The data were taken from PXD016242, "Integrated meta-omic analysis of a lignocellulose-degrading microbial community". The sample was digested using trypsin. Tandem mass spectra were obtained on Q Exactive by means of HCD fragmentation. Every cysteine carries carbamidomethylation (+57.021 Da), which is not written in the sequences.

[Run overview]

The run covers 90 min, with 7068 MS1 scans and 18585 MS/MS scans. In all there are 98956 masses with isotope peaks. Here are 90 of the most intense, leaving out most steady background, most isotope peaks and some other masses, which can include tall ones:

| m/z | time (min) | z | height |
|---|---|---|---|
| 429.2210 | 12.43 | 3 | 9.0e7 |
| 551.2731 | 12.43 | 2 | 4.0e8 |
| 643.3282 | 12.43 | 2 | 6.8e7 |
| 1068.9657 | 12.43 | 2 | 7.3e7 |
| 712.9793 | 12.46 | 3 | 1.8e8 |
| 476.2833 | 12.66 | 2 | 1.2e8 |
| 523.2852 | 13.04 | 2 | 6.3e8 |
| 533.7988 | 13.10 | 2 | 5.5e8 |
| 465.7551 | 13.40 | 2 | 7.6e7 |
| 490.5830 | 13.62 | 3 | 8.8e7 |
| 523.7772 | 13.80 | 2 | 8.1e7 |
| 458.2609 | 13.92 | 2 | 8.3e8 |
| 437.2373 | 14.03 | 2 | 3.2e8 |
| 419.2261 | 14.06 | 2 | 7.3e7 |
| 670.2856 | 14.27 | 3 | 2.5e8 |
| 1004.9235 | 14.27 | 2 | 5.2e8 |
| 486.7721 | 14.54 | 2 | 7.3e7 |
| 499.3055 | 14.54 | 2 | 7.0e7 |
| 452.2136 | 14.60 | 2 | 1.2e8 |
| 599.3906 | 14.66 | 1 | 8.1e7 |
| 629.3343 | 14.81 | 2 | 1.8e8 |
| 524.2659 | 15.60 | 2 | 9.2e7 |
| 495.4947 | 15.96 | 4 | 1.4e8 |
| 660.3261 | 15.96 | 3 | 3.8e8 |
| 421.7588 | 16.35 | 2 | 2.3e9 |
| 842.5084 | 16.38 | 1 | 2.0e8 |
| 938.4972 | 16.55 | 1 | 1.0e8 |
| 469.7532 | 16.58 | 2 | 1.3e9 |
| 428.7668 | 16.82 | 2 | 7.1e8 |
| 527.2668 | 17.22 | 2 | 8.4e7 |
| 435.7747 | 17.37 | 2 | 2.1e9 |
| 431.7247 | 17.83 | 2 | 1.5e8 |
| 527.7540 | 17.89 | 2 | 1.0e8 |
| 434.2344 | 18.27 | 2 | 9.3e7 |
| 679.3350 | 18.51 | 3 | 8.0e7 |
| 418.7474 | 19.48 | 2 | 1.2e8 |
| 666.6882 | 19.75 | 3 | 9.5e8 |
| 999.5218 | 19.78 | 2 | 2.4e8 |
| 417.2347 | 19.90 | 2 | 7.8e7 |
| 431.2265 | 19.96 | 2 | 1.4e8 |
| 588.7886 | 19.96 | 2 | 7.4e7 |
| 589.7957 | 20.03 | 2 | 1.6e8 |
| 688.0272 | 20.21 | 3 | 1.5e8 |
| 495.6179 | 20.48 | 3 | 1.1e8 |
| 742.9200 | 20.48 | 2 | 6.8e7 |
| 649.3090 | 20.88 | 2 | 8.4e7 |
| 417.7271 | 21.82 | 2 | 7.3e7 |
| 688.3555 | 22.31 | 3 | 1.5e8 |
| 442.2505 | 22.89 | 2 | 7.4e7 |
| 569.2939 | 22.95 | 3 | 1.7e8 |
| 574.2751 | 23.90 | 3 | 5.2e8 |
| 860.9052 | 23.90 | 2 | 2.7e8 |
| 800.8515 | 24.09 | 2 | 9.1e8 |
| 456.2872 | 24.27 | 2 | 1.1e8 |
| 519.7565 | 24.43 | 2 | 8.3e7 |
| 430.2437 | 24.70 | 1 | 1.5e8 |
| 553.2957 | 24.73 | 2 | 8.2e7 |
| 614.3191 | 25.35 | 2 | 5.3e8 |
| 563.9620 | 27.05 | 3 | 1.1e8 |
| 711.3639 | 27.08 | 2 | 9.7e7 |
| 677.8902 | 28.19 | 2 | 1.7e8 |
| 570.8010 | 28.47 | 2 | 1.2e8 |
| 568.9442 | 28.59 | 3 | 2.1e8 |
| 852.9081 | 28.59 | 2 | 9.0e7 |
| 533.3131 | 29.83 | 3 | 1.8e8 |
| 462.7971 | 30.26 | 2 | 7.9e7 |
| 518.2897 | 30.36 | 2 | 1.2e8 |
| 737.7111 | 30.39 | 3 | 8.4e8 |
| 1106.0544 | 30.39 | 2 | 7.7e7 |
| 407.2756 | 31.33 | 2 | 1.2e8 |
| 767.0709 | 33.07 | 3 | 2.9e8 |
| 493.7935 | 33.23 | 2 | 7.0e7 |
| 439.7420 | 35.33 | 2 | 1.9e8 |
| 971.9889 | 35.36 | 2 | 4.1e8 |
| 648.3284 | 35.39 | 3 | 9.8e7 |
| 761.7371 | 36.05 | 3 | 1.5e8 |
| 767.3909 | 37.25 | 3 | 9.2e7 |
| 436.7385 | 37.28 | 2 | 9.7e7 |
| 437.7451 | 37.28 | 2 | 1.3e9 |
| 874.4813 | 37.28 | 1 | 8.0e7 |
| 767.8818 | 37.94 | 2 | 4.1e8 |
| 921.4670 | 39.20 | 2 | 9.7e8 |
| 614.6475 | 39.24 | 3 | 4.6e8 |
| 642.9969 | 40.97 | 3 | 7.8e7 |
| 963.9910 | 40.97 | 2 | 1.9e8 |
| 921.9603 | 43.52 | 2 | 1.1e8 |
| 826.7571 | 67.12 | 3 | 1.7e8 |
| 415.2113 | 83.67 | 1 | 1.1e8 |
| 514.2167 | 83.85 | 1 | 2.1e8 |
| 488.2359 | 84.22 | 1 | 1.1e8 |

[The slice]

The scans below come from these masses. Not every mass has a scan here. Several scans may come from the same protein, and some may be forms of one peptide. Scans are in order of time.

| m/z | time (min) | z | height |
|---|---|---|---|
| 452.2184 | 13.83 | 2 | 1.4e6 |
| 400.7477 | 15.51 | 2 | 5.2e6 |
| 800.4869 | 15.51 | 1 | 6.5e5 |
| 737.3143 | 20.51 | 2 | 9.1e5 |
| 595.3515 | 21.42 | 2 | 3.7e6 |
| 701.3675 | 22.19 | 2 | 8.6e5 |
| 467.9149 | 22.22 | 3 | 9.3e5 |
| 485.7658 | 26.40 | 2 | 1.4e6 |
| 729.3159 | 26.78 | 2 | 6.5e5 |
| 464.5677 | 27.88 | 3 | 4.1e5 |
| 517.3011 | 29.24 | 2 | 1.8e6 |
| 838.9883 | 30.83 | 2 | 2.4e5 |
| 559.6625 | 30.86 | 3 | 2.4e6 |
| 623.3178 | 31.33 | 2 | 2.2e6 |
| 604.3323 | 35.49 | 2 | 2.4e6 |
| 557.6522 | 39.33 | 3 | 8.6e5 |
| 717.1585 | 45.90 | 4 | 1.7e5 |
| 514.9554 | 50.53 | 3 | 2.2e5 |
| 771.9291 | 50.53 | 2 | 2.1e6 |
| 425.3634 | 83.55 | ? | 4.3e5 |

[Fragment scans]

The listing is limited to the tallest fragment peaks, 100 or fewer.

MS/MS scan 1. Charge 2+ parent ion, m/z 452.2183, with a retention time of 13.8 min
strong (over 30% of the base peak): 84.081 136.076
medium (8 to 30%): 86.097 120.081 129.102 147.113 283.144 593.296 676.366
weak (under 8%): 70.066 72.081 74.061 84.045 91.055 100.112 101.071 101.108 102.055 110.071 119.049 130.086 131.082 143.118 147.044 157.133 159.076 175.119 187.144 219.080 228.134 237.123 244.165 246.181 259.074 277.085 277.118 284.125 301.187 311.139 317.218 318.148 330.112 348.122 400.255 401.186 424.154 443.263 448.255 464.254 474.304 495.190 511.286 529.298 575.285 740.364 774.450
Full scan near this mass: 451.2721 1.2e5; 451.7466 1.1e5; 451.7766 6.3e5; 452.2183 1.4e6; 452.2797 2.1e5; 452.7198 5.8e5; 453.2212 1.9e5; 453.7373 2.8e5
Plausible peptides:
- YFEM[Oxidation]AVK	almost certain
From: Small ribosomal subunit protein uS4 (rpsD, A3DJK0, Acetivibrio thermocellus)
Peak annotations:
136.076: immonium Y
84.081: immonium K-NH3
120.081: immonium F
283.144: a2+
129.102: y1-H2O+
593.296: y5+
147.113: y1+
676.366: y6-CH4SO+
72.081: immonium V
529.298: y5-CH4SO+
740.364: y6+
130.086: y1-NH3+
317.218: y3+
246.181: y2+
400.255: y4-CH4SO+
464.254: y4+
330.112: int(EM[Oxidation]A-H2O)
348.122: int(EM[Oxidation]A)
311.139: b2+
495.190: int(FEM[Oxidation]A)
575.285: y5-H2O+
101.108: immonium K
277.118: int(FE)
84.045: immonium E-H2O
102.055: immonium E
219.080: int(M[Oxidation]A)
259.074: int(EM[Oxidation]-H2O)
277.085: int(EM[Oxidation])
318.148: int(M[Oxidation]AV)
424.154: int(FEM[Oxidation])

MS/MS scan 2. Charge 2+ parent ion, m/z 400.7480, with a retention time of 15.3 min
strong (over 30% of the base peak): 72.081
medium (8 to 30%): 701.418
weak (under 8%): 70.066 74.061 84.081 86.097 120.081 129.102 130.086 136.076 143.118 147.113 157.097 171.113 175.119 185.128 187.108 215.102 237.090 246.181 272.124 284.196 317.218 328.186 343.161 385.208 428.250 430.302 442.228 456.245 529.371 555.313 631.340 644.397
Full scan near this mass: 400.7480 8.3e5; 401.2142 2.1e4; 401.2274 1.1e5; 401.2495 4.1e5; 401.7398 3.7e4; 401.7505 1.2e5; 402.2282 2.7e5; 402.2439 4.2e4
Plausible peptides:
- VGDVIAVK	almost certain
From: Small ribosomal subunit protein uS4 (rpsD, A3DJK0, Acetivibrio thermocellus)
Peak annotations:
72.081: immonium V
701.418: y7+
157.097: b2+
129.102: a2+
272.124: b3+
86.097: immonium L/I
147.113: y1+
317.218: y3+
246.181: y2+
143.118: int(AV-CO)
430.302: y4+
644.397: y6+
130.086: y1-NH3+
529.371: y5+
385.208: int(GDVI)
84.081: immonium K-NH3
284.196: int(VIA)
215.102: int(DV)
328.186: int(DVI)
187.108: int(DV-CO)
171.113: int(AV)
555.313: b6+
185.128: int(IA)

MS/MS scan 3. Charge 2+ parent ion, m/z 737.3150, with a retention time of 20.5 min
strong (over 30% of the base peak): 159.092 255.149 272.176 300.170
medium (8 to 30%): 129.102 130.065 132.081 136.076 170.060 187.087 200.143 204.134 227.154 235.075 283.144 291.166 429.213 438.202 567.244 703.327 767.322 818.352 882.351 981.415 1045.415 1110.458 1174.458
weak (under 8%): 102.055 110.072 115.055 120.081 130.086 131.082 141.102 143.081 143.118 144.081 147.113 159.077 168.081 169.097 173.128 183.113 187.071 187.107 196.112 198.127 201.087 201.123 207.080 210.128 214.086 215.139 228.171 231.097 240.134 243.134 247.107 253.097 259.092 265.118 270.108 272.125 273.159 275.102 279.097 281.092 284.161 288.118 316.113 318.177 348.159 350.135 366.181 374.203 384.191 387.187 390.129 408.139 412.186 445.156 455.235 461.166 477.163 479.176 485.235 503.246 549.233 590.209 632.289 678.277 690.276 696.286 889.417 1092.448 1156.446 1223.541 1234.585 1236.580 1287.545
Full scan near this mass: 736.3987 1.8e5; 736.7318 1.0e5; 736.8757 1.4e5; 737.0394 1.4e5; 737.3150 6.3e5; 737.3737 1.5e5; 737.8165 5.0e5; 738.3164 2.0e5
Plausible peptides:
- WLEYDAEEM[Oxidation]SGK	almost certain
From: Small ribosomal subunit protein uS4 (rpsD, A3DJK0, Acetivibrio thermocellus)
Peak annotations:
272.176: a2+
159.092: immonium W
300.170: b2+
1174.458: y10+
1110.458: y10-CH4SO+
129.102: y1-H2O+
1045.415: y9+
981.415: y9-CH4SO+
882.351: y8+
767.322: y7+
438.202: y4+
818.352: y8-CH4SO+
136.076: immonium Y
235.075: int(M[Oxidation]S)
291.166: y3+
429.213: b3+
567.244: y5+
204.134: y2+
703.327: y7-CH4SO+
374.203: y4-CH4SO+
696.286: y6+
1223.541: y11-CH4SO+
147.113: y1+
1287.545: y11+
1156.446: y10-H2O+
503.246: y5-CH4SO+
243.134: int(LE)
215.139: int(LE-CO)
130.086: y1-NH3+
632.289: y6-CH4SO+
549.233: y5-H2O+
201.087: int(AE)
102.055: immonium E
390.129: int(EYD-H2O)
273.159: y3-H2O+
159.077: int(DA-CO)
259.092: int(EE)
207.080: int(M[Oxidation]S-CO)
187.107: y2-NH3+
479.176: int(EYDA)
187.071: int(DA)
316.113: int(DAE)
231.097: int(EE-CO)
678.277: y6-H2O+
279.097: int(YD)
445.156: int(DAEE)
408.139: int(EYD)
477.163: int(AEEM[Oxidation])
350.135: int(YDA)

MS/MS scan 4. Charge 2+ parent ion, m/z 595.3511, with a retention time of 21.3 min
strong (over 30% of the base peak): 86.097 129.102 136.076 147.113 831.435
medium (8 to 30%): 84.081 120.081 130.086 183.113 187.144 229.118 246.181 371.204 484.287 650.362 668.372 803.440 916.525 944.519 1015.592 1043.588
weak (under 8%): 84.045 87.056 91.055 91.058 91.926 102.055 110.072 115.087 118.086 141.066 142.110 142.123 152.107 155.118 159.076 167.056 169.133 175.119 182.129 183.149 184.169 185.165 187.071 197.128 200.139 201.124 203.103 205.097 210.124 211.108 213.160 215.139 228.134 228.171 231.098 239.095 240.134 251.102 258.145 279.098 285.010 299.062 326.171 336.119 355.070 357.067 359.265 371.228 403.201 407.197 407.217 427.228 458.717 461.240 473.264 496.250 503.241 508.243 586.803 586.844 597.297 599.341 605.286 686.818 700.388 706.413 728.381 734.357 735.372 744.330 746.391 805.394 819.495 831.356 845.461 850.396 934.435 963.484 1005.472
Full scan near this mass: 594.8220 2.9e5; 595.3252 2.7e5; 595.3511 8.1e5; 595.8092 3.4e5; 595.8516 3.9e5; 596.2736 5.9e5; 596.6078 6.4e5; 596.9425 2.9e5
Plausible peptides:
- RVDIPSYLVK	almost certain
From: Small ribosomal subunit protein uS4 (rpsD, A3DJK0, Acetivibrio thermocellus)
Peak annotations:
86.097: immonium L/I
136.076: immonium Y
147.113: y1+
831.435: b7+
129.102: y1-H2O+
84.081: immonium K-NH3
944.519: b8+
130.086: y1-NH3+
246.181: y2+
668.372: b6+
916.525: a8+
371.204: b3+
229.118: int(DI)
1043.588: b9+
1015.592: a9+
650.362: b6-H2O+
803.440: a7+
484.287: b4+
251.102: int(SY)
201.124: int(DI-CO)
407.217: b7-H2O++
359.265: y3+
185.165: int(LV-CO)
228.171: y2-H2O+
326.171: int(DIP)
706.413: y6+
819.495: y7+
461.240: int(IPSY)
213.160: int(LV)
Likely also present: QVLDNLTMEK (2+), giving b2+ 228.134, y3+ 407.197, y4+ 508.243, y6+ 735.372, y7+ 850.396, y8+ 963.484

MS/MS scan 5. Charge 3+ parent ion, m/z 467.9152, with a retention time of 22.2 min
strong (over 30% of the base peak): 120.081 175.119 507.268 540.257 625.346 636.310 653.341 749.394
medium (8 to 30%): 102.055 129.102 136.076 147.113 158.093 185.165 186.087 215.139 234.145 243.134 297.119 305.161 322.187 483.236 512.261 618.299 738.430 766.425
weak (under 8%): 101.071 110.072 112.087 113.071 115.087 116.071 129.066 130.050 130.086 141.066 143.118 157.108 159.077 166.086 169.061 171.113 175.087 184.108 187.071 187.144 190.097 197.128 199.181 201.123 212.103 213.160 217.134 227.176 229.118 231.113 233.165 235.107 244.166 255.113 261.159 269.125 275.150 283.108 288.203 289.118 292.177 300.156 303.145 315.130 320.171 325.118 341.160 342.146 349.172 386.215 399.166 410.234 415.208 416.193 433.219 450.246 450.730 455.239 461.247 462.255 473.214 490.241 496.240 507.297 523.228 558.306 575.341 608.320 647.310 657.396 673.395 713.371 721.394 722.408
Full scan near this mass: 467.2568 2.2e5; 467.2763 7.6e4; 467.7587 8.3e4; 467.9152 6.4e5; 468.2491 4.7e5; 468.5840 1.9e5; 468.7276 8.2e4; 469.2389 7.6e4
Plausible peptides:
- RYYGILEGQFR	almost certain
From: Small ribosomal subunit protein uS4 (rpsD, A3DJK0, Acetivibrio thermocellus)
Peak annotations:
507.268: y4+
653.341: b5+
540.257: b4+
636.310: y5+
625.346: a5+
175.119: y1+
120.081: immonium F
749.394: y6+
102.055: immonium E
618.299: y5-H2O+
136.076: immonium Y
215.139: int(LE-CO)
766.425: b6+
322.187: y2+
738.430: a6+
305.161: y2-NH3+
297.119: int(EGQ-H2O)
158.093: y1-NH3+
512.261: a4+
243.134: int(LE)
186.087: int(GQ)
483.236: b3+
169.061: int(EG-H2O)
101.071: immonium Q
433.219: y3-NH3+
157.108: y1-H2O+
199.181: int(IL-CO)
490.241: y4-NH3+
320.171: b2+
143.118: int(GI-CO)
112.087: immonium R-NH3
315.130: int(EGQ)
159.077: int(EG-CO)
171.113: int(GI)
450.246: y3+
455.239: a3+
303.145: b2-NH3+
187.071: int(EG)
300.156: int(LEG)
227.176: int(IL)
292.177: a2+
523.228: b4-NH3+
Likely also present: NPFILDSK (2+), giving y1+ 147.113, b2+ 212.103, y2+ 234.145, y3+ 349.172, y4+ 462.255, y5+ 575.341, y6+ 722.408

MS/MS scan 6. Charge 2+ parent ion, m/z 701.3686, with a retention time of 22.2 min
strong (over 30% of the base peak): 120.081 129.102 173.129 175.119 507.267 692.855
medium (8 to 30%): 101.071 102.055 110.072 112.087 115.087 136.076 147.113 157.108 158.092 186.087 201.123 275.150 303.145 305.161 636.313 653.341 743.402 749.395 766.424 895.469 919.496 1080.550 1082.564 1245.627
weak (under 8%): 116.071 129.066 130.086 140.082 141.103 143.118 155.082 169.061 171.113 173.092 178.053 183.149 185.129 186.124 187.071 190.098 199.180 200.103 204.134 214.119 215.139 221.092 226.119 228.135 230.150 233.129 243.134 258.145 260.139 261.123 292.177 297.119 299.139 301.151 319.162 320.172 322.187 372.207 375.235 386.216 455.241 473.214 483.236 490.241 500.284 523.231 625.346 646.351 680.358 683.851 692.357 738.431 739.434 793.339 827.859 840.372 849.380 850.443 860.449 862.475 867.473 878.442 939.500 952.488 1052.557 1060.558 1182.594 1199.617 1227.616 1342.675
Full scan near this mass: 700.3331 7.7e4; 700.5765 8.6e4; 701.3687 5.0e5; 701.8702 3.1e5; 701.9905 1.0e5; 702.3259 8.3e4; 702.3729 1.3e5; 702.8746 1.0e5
The same neutral mass as scan 5, in a different charge state and at about the same time. Recurring here: that scan's b3+, b5+, b6+, y1+, y2+, y4+, y5+ and y6+.
Plausible peptides:
- RYYGILEGQFR	almost certain
From: Small ribosomal subunit protein uS4 (rpsD, A3DJK0, Acetivibrio thermocellus)
Peak annotations:
692.855: prec-NH3++
175.119: y1+
507.267: y4+
120.081: immonium F
895.469: b7+
157.108: y1-H2O+
136.076: immonium Y
305.161: y2-NH3+
1245.627: y10+
158.092: y1-NH3+
112.087: immonium R-NH3
1080.550: b9+
1082.564: y9+
102.055: immonium E
919.496: y8+
653.341: b5+
749.395: y6+
186.087: int(GQ)
101.071: immonium Q
303.145: b2-NH3+
766.424: b6+
636.313: y5+
952.488: b8+
867.473: a7+
692.357: prec-H2O++
625.346: a5+
1227.616: b10+
1199.617: a10+
1052.557: a9+
215.139: int(LE-CO)
878.442: b7-NH3+
455.241: a3+
322.187: y2+
169.061: int(EG-H2O)
292.177: a2+
221.092: int(YG)
523.231: b4-NH3+
243.134: int(LE)
320.172: b2+
862.475: y7+
490.241: y4-NH3+
483.236: b3+
171.113: int(GI)
143.118: int(GI-CO)
187.071: int(EG)
738.431: a6+

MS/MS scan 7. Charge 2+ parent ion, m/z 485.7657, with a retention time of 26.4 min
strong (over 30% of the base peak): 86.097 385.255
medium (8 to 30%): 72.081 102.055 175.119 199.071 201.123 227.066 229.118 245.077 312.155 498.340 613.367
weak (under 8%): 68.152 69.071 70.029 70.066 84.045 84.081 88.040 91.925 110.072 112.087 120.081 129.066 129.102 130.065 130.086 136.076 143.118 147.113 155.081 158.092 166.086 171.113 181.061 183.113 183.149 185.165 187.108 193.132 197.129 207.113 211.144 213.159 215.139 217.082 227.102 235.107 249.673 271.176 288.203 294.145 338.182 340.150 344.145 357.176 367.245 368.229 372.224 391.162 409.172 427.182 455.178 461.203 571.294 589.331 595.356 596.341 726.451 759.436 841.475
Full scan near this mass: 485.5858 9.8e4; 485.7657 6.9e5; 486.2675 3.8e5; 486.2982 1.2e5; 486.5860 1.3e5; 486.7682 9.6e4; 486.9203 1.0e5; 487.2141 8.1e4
Plausible peptides:
- EDIDLPIR	almost certain
From: Small ribosomal subunit protein uS4 (rpsD, A3DJK0, Acetivibrio thermocellus)
Peak annotations:
86.097: immonium L/I
385.255: y3+
613.367: y5+
498.340: y4+
175.119: y1+
245.077: b2+
227.066: b2-H2O+
102.055: a1+
201.123: int(DI-CO)
229.118: int(DI)
368.229: y3-NH3+
217.082: a2+
340.150: b3-H2O+
455.178: b4-H2O+
70.066: immonium P
84.045: immonium E-H2O
726.451: y6+
183.149: int(LP-CO)
288.203: y2+
211.144: int(LP)
595.356: y5-H2O+
841.475: y7+
367.245: y3-H2O+
88.040: immonium D
344.145: int(DID)
596.341: y5-NH3+
271.176: y2-NH3+
158.092: y1-NH3+
249.673: y4++
112.087: immonium R-NH3

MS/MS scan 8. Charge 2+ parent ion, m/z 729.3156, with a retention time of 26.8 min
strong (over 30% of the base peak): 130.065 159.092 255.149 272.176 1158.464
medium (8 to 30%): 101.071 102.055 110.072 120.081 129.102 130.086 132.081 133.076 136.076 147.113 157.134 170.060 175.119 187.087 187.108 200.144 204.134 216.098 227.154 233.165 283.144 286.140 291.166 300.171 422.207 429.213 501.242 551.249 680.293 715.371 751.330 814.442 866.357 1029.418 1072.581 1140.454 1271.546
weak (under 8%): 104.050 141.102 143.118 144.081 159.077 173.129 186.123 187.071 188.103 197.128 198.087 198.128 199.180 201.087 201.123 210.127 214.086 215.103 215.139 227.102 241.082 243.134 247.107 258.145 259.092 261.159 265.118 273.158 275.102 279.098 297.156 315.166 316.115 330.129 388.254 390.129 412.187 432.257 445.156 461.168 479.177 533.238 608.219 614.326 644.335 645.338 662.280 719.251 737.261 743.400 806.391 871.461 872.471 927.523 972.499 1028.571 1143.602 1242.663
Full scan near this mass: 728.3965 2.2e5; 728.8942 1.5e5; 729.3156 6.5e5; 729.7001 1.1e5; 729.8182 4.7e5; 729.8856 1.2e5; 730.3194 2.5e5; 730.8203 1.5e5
Compared with scan 3, this peptide measures about 16.00 Da lighter. Shared peaks include scan 3's b2+, b3+, y1+, y2+ and y3+. Shifted by that mass: scan 3's y4+ to 422.207, y5+ to 551.249, y6+ to 680.293, y7+ to 751.330, y8+ to 866.357.
Plausible peptides:
- WLEYDAEEMSGK	almost certain
From: Small ribosomal subunit protein uS4 (rpsD, A3DJK0, Acetivibrio thermocellus)
Peak annotations:
272.176: a2+
159.092: immonium W
1158.464: y10+
300.171: b2+
1029.418: y9+
291.166: y3+
129.102: y1-H2O+
136.076: immonium Y
866.357: y8+
422.207: y4+
751.330: y7+
1271.546: y11+
551.249: y5+
204.134: y2+
147.113: y1+
1140.454: y10-H2O+
680.293: y6+
187.108: y2-NH3+
429.213: b3+
102.055: immonium E
130.086: y1-NH3+
187.071: int(DA)
445.156: int(DAEE)
259.092: int(EE)
201.087: int(AE)
186.123: y2-H2O+
461.168: int(AEEM)
215.139: int(LE-CO)
243.134: int(LE)
316.115: int(DAE)
479.177: int(EYDA)
330.129: int(AEE)
279.098: int(YD)
241.082: int(EE-H2O)
533.238: y5-H2O+
273.158: y3-H2O+
159.077: int(DA-CO)
662.280: y6-H2O+

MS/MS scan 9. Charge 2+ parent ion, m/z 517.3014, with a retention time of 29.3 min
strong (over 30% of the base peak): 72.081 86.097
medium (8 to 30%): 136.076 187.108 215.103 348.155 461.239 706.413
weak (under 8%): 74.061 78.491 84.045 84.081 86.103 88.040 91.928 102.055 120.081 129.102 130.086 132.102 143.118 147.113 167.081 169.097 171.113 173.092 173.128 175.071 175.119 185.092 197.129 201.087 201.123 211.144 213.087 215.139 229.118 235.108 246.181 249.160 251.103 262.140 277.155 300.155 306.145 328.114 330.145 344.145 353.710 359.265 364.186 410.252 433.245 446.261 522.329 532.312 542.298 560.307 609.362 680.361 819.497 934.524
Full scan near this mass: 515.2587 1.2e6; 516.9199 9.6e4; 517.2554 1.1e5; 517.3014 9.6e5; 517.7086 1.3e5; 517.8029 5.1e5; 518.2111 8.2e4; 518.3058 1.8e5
Relative to scan 4, the neutral mass is about 156.10 Da lighter. Recurring here: scan 4's y1+, y2+, y3+, y6+ and y7+. Shifted by that mass: scan 4's b3+ to 215.103 (b2+ here).
Plausible peptides:
- VDIPSYLVK	almost certain
From: Small ribosomal subunit protein uS4 (rpsD, A3DJK0, Acetivibrio thermocellus)
Peak annotations:
86.097: immonium L/I
72.081: immonium V
706.413: y6+
215.103: b2+
461.239: int(IPSY)
136.076: immonium Y
348.155: int(PSY)
187.108: a2+
129.102: y1-H2O+
147.113: y1+
353.710: y6++
560.307: int(PSYLV)
330.145: int(PSY-H2O)
84.081: immonium K-NH3
185.092: int(PS)
819.497: y7+
246.181: y2+
201.123: int(DI-CO)
359.265: y3+
609.362: y5+
934.524: y8+
130.086: y1-NH3+
522.329: y4+
229.118: int(DI)
277.155: int(YL)
167.081: int(PS-H2O)
364.186: int(SYL)
410.252: y7++
88.040: immonium D
249.160: int(YL-CO)
211.144: int(IP)
251.103: int(SY)

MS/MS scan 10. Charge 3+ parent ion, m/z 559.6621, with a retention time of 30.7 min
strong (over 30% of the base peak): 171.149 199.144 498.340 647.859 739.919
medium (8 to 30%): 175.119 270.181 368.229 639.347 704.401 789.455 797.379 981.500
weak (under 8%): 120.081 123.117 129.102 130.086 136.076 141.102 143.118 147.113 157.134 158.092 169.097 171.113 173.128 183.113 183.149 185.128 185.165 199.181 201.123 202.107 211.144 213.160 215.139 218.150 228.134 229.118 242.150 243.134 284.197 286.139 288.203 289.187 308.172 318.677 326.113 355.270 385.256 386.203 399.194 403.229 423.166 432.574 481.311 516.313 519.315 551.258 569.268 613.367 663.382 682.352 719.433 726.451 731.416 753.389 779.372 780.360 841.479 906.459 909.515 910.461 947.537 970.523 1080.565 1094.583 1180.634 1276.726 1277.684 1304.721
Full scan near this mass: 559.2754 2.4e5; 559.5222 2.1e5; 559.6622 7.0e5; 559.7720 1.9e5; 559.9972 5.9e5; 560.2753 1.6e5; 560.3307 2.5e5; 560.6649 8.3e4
Against scan 7, this peptide measures about 706.45 Da heavier. Recurring here: that scan's y1+, y2+, y3+, y4+, y5+, y6+ and y7+.
Plausible peptides:
- VVALPAREDIDLPIR	almost certain
From: Small ribosomal subunit protein uS4 (rpsD, A3DJK0, Acetivibrio thermocellus)
Peak annotations:
739.919: y13++
171.149: a2+
498.340: y4+
647.859: y11++
199.144: b2+
270.181: b3+
175.119: y1+
789.455: y14++
704.401: y12++
368.229: y3-NH3+
639.347: y11-NH3++
157.134: int(AL-CO)
726.451: y6+
385.256: y3+
143.118: int(VA-CO)
171.113: int(VA)
201.123: int(DI-CO)
185.128: int(AL)
569.268: int(PARED)
211.144: int(LP)
970.523: y8+
183.149: int(LP-CO)
1277.684: y11-NH3+
481.311: y4-NH3+
613.367: y5+
169.097: int(PA)
284.197: int(VAL)
1180.634: y10-NH3+
229.118: int(DI)
158.092: y1-NH3+
682.352: int(PAREDI)
841.479: y7+
288.203: y2+
141.102: int(PA-CO)

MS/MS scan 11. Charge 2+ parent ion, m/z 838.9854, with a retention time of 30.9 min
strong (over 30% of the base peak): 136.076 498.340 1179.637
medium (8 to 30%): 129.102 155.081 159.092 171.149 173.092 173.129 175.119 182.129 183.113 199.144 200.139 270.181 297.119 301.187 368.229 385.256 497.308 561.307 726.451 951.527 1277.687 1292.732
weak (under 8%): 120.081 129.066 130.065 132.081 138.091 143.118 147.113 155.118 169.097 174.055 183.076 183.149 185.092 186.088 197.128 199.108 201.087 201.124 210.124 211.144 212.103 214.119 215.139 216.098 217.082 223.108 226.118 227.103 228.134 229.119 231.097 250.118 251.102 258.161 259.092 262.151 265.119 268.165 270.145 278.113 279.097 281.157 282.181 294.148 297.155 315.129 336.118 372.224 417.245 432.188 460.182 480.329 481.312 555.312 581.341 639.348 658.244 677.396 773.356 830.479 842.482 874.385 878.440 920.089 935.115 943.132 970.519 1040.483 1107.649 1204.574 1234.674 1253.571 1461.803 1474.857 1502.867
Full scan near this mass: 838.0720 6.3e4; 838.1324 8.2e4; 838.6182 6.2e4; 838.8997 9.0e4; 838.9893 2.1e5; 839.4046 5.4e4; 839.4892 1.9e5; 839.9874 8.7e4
Same neutral mass as scan 10, at another charge and at about the same time. Recurring here: scan 10's b2+, b3+, y1+, y3+, y4+, y6+ and y8+.
Plausible peptides:
- VVALPAREDIDLPIR	highly likely
From: Small ribosomal subunit protein uS4 (rpsD, A3DJK0, Acetivibrio thermocellus)
Peak annotations:
498.340: y4+
1179.637: b11+
270.181: b3+
951.527: b9+
175.119: y1+
1277.687: y11-NH3+
726.451: y6+
199.144: b2+
385.256: y3+
1292.732: b12+
368.229: y3-NH3+
171.149: a2+
639.348: y11-NH3++
1461.803: y13-NH3+
211.144: int(LP)
183.149: int(LP-CO)
830.479: prec-NH3++
169.097: int(PA)
1474.857: a14+
1502.867: b14+
481.312: y4-NH3+
970.519: y8+
229.119: int(DI)
282.181: int(ALP)
480.329: y4-H2O+
201.124: int(DI-CO)

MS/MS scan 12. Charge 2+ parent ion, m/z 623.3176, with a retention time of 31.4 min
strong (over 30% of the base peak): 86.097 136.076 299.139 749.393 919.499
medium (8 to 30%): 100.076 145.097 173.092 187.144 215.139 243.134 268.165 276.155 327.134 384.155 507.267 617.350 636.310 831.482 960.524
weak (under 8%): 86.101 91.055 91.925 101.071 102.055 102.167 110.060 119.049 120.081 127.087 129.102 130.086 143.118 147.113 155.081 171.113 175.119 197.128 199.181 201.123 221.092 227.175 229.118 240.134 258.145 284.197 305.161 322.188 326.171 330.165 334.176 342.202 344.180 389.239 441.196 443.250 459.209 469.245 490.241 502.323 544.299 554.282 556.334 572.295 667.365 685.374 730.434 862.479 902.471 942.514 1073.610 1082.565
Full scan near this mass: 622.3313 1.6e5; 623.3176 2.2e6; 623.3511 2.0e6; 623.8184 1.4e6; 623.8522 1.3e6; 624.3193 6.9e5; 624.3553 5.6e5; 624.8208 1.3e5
Against scan 6, this peptide measures about 156.10 Da lighter. The peaks in common include scan 6's y1+, y2+, y4+, y5+, y6+, y7+, y8+ and y9+. Moved by the same mass: that scan's b3+ to 327.134 (b2+ here).
Plausible peptides:
- YYGILEGQFR	almost certain
From: Small ribosomal subunit protein uS4 (rpsD, A3DJK0, Acetivibrio thermocellus)
Peak annotations:
136.076: immonium Y
86.097: immonium L/I
299.139: a2+
919.499: y8+
749.393: y6+
384.155: b3+
507.267: y4+
215.139: int(LE-CO)
636.310: y5+
327.134: b2+
243.134: int(LE)
175.119: y1+
1082.565: y9+
862.479: y7+
143.118: int(GI-CO)
102.055: immonium E
120.081: immonium F
334.176: int(YGI)
221.092: int(YG)
305.161: y2-NH3+
322.188: y2+
199.181: int(IL-CO)
490.241: y4-NH3+
902.471: y8-NH3+
171.113: int(GI)
101.071: immonium Q
227.175: int(IL)
284.197: int(GIL)

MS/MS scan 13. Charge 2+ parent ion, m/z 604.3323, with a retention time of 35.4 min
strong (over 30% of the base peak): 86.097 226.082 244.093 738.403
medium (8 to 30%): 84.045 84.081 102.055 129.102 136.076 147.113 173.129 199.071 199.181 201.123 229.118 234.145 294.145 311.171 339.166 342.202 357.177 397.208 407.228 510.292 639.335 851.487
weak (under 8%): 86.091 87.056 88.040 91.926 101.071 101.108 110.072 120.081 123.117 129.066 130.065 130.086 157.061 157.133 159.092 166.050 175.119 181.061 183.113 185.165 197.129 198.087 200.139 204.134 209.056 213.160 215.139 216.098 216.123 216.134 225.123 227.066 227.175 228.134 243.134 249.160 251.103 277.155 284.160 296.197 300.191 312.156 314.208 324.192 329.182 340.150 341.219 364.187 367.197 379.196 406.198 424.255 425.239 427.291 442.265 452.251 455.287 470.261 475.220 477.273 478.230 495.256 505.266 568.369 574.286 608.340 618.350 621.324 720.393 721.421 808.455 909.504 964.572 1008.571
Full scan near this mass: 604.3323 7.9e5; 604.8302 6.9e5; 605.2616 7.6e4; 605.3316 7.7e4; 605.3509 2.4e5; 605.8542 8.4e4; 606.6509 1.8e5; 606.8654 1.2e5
Plausible peptides:
- ENLIVELYSK	almost certain
From: Small ribosomal subunit protein uS4 (rpsD, A3DJK0, Acetivibrio thermocellus)
Peak annotations:
86.097: immonium L/I
738.403: y6+
244.093: b2+
226.082: b2-H2O+
234.145: y2+
339.166: b3-H2O+
342.202: int(IVE)
397.208: y3+
851.487: y7+
201.123: int(VE-CO)
639.335: y5+
84.045: immonium E-H2O
229.118: int(VE)
510.292: y4+
357.177: b3+
102.055: a1+
129.102: y1-H2O+
136.076: immonium Y
147.113: y1+
84.081: immonium K-NH3
199.181: int(LI-CO)
455.287: int(LIVE)
964.572: y8+
213.160: int(IV)
130.086: y1-NH3+
216.134: y2-H2O+
185.165: int(IV-CO)
216.098: a2+
452.251: b4-H2O+
243.134: int(EL)
200.139: int(NL-CO)
227.066: b2-NH3+
621.324: y5-H2O+
215.139: int(EL-CO)
227.175: int(LI)
228.134: int(NL)
505.266: int(VELY)
87.056: immonium N
364.187: int(LYS)
406.198: int(ELY)
249.160: int(LY-CO)
251.103: int(YS)
379.196: y3-H2O+
277.155: int(LY)
225.123: int(EL-H2O)
340.150: b3-NH3+
720.393: y6-H2O+
329.182: a3+
470.261: b4+
442.265: a4+
324.192: int(IVE-H2O)
101.108: immonium K
341.219: int(NLI)

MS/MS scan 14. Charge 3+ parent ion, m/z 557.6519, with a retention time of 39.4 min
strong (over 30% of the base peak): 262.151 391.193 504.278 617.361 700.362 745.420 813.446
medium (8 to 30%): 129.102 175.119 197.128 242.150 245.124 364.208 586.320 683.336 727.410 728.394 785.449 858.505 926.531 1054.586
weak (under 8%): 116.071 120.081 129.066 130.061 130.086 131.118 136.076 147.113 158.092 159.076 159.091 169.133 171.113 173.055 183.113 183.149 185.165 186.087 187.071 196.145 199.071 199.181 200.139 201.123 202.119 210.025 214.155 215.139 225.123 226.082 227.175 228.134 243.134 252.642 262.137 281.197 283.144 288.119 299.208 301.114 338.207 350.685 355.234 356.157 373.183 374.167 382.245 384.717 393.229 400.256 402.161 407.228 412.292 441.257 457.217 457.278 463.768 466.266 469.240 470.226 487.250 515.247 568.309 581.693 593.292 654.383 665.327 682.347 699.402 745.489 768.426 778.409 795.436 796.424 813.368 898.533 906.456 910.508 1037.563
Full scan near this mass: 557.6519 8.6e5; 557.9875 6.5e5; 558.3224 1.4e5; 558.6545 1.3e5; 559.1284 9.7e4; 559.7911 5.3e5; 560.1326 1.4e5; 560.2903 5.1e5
Plausible peptides:
- KGITGENLLQILESR	almost certain
From: Small ribosomal subunit protein uS4 (rpsD, A3DJK0, Acetivibrio thermocellus)
Peak annotations:
745.420: y6+
813.446: b8+
700.362: b7+
504.278: y4+
617.361: y5+
262.151: y2+
391.193: y3+
728.394: y6-NH3+
926.531: b9+
858.505: y7+
175.119: y1+
683.336: b7-NH3+
242.150: int(LQ)
586.320: b6+
727.410: y6-H2O+
364.208: y6-H2O++
785.449: a8+
1054.586: b10+
197.128: int(IT-H2O)
245.124: y2-NH3+
199.181: int(LL-CO)
215.139: int(IT)
407.228: b8++
796.424: b8-NH3+
158.092: y1-NH3+
214.155: int(LQ-CO)
243.134: int(LE)
795.436: b8-H2O+
487.250: y4-NH3+
400.256: b4+
299.208: b3+
225.123: int(LE-H2O)
350.685: b7++
227.175: int(LL)
374.167: y3-NH3+
252.642: y4++
1037.563: b10-NH3+
402.161: int(TGEN)
355.234: int(LLQ)
200.139: int(NL-CO)
159.076: int(TG)
373.183: y3-H2O+
301.114: int(GEN)
382.245: b4-H2O+
457.278: b5+
898.533: a9+
228.134: int(NL)
288.119: int(TGE)
463.768: b9++
281.197: b3-H2O+
187.071: int(GE)
682.347: b7-H2O+
171.113: int(GI)
568.309: b6-H2O+

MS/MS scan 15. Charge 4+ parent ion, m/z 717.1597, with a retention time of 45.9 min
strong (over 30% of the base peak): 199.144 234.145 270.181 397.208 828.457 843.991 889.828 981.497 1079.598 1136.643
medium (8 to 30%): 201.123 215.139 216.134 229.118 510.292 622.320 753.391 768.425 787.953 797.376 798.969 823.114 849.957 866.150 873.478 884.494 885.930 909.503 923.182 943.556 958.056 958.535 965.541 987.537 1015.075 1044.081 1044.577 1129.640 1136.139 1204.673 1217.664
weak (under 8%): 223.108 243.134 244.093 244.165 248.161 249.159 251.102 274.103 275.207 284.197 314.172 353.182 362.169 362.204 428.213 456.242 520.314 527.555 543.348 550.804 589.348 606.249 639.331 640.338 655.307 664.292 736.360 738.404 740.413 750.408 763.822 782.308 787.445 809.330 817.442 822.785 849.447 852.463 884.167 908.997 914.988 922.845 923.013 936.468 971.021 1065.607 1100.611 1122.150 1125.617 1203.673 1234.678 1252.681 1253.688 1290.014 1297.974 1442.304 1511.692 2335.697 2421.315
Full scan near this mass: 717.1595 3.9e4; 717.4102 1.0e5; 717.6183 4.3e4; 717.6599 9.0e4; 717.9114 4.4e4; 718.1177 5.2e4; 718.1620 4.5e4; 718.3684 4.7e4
Against scan 13, this peptide measures about 1657.96 Da heavier. Recurring here: scan 13's y2+, y3+, y4+, y5+ and y6+.
Plausible peptides:
- VVALPAREDIDLPIRENLIVELYSK	almost certain
From: Small ribosomal subunit protein uS4 (rpsD, A3DJK0, Acetivibrio thermocellus)
Peak annotations:
889.828: y23+++
199.144: b2+
270.181: b3+
828.457: y21+++
843.991: y14++
234.145: y2+
397.208: y3+
510.292: y4+
216.134: y2-H2O+
866.150: y22+++
958.056: y16++
284.197: int(VAL)
922.845: y24+++
738.404: y6+
639.331: y5+
787.445: y13++

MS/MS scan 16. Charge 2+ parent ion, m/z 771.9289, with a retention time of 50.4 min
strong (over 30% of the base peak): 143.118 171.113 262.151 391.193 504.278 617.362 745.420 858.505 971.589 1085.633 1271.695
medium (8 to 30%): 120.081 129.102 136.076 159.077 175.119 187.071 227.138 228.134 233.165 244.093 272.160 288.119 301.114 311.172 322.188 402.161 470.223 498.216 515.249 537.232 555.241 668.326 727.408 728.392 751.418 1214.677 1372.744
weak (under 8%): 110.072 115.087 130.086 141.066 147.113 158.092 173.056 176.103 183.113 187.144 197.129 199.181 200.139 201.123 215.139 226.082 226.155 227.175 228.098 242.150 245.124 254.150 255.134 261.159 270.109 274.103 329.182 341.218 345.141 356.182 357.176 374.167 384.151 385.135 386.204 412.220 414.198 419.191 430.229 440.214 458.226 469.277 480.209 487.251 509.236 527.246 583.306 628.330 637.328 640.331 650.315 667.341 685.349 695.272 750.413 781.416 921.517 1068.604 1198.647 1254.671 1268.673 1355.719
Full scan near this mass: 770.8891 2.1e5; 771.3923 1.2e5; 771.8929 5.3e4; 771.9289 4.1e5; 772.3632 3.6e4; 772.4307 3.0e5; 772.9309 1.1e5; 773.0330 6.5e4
Against scan 14, this peptide measures about 128.09 Da lighter. Recurring here: scan 14's y1+, y2+, y3+, y4+, y5+, y6+ and y7+. Moved by the same mass: scan 14's b3+ to 171.113 (b2+ here), b4+ to 272.160 (b3+ here), b5+ to 329.182 (b4+ here), b6+ to 458.226 (b5+ here), b8+ to 685.349 (b7+ here).
Plausible peptides:
- GITGENLLQILESR	almost certain
From: Small ribosomal subunit protein uS4 (rpsD, A3DJK0, Acetivibrio thermocellus)
Peak annotations:
858.505: y7+
143.118: a2+
745.420: y6+
262.151: y2+
1085.633: y9+
504.278: y4+
617.362: y5+
171.113: b2+
1271.695: y11+
391.193: y3+
971.589: y8+
159.077: int(TG)
1372.744: y12+
175.119: y1+
288.119: int(TGE)
272.160: b3+
301.114: int(GEN)
187.071: int(GE)
311.172: b4-H2O+
555.241: b6-NH3+
1214.677: y10+
728.392: y6-NH3+
727.408: y6-H2O+
228.134: int(NL)
244.093: int(EN)
402.161: int(TGEN)
668.326: b7-NH3+
200.139: int(NL-CO)
667.341: b7-H2O+
430.229: a5+
487.251: y4-NH3+
242.150: int(LQ)
215.139: int(IT)
414.198: int(GENL)
199.181: int(LL-CO)
458.226: b5+
254.150: b3-H2O+
245.124: y2-NH3+
440.214: b5-H2O+
158.092: y1-NH3+
329.182: b4+
227.175: int(LL)
1254.671: y11-NH3+
1068.604: y9-NH3+
685.349: b7+
270.109: int(TGE-H2O)
187.144: int(IT-CO)
141.066: int(TG-H2O)
341.218: int(NLL)
781.416: b8-NH3+
1355.719: y12-NH3+
226.082: int(EN-H2O)
374.167: y3-NH3+
357.176: int(ENL)
197.129: int(IT-H2O)
469.277: int(NLLQ)

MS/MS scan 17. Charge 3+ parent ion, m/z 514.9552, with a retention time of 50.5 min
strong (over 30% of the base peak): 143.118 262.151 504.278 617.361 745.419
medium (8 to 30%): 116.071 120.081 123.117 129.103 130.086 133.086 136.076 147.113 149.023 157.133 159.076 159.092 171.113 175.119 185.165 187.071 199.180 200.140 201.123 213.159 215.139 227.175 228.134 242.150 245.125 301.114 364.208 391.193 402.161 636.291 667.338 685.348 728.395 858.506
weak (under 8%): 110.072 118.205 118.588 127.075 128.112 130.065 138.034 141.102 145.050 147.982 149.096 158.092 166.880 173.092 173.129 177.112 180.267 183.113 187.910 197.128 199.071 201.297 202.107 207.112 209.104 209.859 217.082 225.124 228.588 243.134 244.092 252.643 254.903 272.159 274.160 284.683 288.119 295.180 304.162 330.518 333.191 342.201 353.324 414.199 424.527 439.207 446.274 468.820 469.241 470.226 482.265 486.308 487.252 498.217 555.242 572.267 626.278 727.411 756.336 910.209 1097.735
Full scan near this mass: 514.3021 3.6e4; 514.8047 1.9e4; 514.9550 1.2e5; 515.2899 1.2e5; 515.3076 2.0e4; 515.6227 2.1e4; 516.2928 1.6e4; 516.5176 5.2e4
Same neutral mass as scan 16, at another charge and at about the same time. Shared peaks include scan 16's b7+, y1+, y2+, y3+, y4+, y5+, y6+ and y7+.
Plausible peptides:
- GITGENLLQILESR	almost certain
From: Small ribosomal subunit protein uS4 (rpsD, A3DJK0, Acetivibrio thermocellus)
Peak annotations:
143.118: a2+
617.361: y5+
745.419: y6+
504.278: y4+
262.151: y2+
391.193: y3+
858.506: y7+
171.113: b2+
215.139: int(IT)
199.180: int(LL-CO)
402.161: int(TGEN)
175.119: y1+
685.348: b7+
228.134: int(NL)
159.076: int(TG)
728.395: y6-NH3+
242.150: int(LQ)
245.125: y2-NH3+
364.208: y6-H2O++
187.071: int(GE)
667.338: b7-H2O+
227.175: int(LL)
301.114: int(GEN)
200.140: int(NL-CO)
288.119: int(TGE)
158.092: y1-NH3+
244.092: int(EN)
197.128: int(IT-H2O)
487.252: y4-NH3+
555.242: b6-NH3+
727.411: y6-H2O+
252.643: y4++
572.267: b6+
199.071: int(ES-H2O)
217.082: int(ES)
243.134: int(LE)
225.124: int(LE-H2O)
414.199: int(GENL)
272.159: b3+

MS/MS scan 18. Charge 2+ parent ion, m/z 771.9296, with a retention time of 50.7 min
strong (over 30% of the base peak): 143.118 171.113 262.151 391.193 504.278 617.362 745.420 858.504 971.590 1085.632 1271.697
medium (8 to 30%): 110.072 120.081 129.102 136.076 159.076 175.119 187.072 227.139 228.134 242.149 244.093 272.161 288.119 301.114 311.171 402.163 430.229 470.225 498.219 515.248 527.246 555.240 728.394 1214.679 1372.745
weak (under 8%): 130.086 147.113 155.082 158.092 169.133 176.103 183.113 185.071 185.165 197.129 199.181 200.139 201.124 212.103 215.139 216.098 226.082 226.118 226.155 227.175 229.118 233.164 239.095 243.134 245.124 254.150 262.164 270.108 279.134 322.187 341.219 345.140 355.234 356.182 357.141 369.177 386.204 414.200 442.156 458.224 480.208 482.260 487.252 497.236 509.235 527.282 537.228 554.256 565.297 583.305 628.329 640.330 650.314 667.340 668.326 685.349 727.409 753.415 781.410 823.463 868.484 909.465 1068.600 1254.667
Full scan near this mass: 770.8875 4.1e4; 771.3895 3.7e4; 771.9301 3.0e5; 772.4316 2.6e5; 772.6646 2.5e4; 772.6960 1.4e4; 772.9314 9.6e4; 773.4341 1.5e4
The same neutral mass as scan 17, in a different charge state and at about the same time. Recurring here: scan 17's b7+, y1+, y2+, y3+, y4+, y5+, y6+ and y7+.
Plausible peptides:
- GITGENLLQILESR	almost certain
From: Small ribosomal subunit protein uS4 (rpsD, A3DJK0, Acetivibrio thermocellus)
Peak annotations:
858.504: y7+
143.118: a2+
745.420: y6+
1085.632: y9+
262.151: y2+
504.278: y4+
1271.697: y11+
171.113: b2+
617.362: y5+
391.193: y3+
971.590: y8+
1372.745: y12+
288.119: int(TGE)
175.119: y1+
272.161: b3+
159.076: int(TG)
555.240: b6-NH3+
402.163: int(TGEN)
1214.679: y10+
301.114: int(GEN)
244.093: int(EN)
728.394: y6-NH3+
187.072: int(GE)
228.134: int(NL)
311.171: b4-H2O+
430.229: a5+
242.149: int(LQ)
158.092: y1-NH3+
200.139: int(NL-CO)
254.150: b3-H2O+
199.181: int(LL-CO)
667.340: b7-H2O+
685.349: b7+
215.139: int(IT)
668.326: b7-NH3+
1254.667: y11-NH3+
727.409: y6-H2O+
226.082: int(EN-H2O)
355.234: int(LLQ)
341.219: int(NLL)
487.252: y4-NH3+
197.129: int(IT-H2O)
243.134: int(LE)
414.200: int(GENL)
554.256: b6-H2O+
245.124: y2-NH3+
458.224: b5+
781.410: b8-NH3+
270.108: int(TGE-H2O)
909.465: b9-NH3+
216.098: int(EN-CO)
1068.600: y9-NH3+
227.175: int(LL)

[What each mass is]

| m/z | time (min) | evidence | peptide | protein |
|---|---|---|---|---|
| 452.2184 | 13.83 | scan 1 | YFEM[Oxidation]AVK | rpsD |
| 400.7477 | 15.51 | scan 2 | VGDVIAVK | rpsD |
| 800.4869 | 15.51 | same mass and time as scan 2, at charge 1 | VGDVIAVK | rpsD |
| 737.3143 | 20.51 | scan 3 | WLEYDAEEM[Oxidation]SGK | rpsD |
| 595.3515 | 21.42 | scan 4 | RVDIPSYLVK | rpsD |
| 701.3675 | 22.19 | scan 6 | RYYGILEGQFR | rpsD |
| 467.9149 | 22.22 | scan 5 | RYYGILEGQFR | rpsD |
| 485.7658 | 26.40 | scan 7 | EDIDLPIR | rpsD |
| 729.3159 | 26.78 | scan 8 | WLEYDAEEMSGK | rpsD |
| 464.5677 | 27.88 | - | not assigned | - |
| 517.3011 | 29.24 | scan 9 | VDIPSYLVK | rpsD |
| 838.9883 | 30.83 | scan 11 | VVALPAREDIDLPIR | rpsD |
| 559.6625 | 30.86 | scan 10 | VVALPAREDIDLPIR | rpsD |
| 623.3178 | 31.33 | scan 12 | YYGILEGQFR | rpsD |
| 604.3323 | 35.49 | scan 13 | ENLIVELYSK | rpsD |
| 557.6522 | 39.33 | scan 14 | KGITGENLLQILESR | rpsD |
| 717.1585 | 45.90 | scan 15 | VVALPAREDIDLPIRENLIVELYSK | rpsD |
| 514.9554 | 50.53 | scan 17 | GITGENLLQILESR | rpsD |
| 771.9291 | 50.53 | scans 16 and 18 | GITGENLLQILESR | rpsD |
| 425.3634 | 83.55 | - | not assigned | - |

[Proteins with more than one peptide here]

- Scans 1, 2, 3, 4, 5, 6, 7, 8, 9, 10, 11, 12, 13, 14, 15, 16, 17 and 18: 13 peptides of Small ribosomal subunit protein uS4 (rpsD, A3DJK0, Acetivibrio thermocellus). These scans cover residues 65-75, 77-83, 85-99, 131-148 and 172-208 of its 208 residues.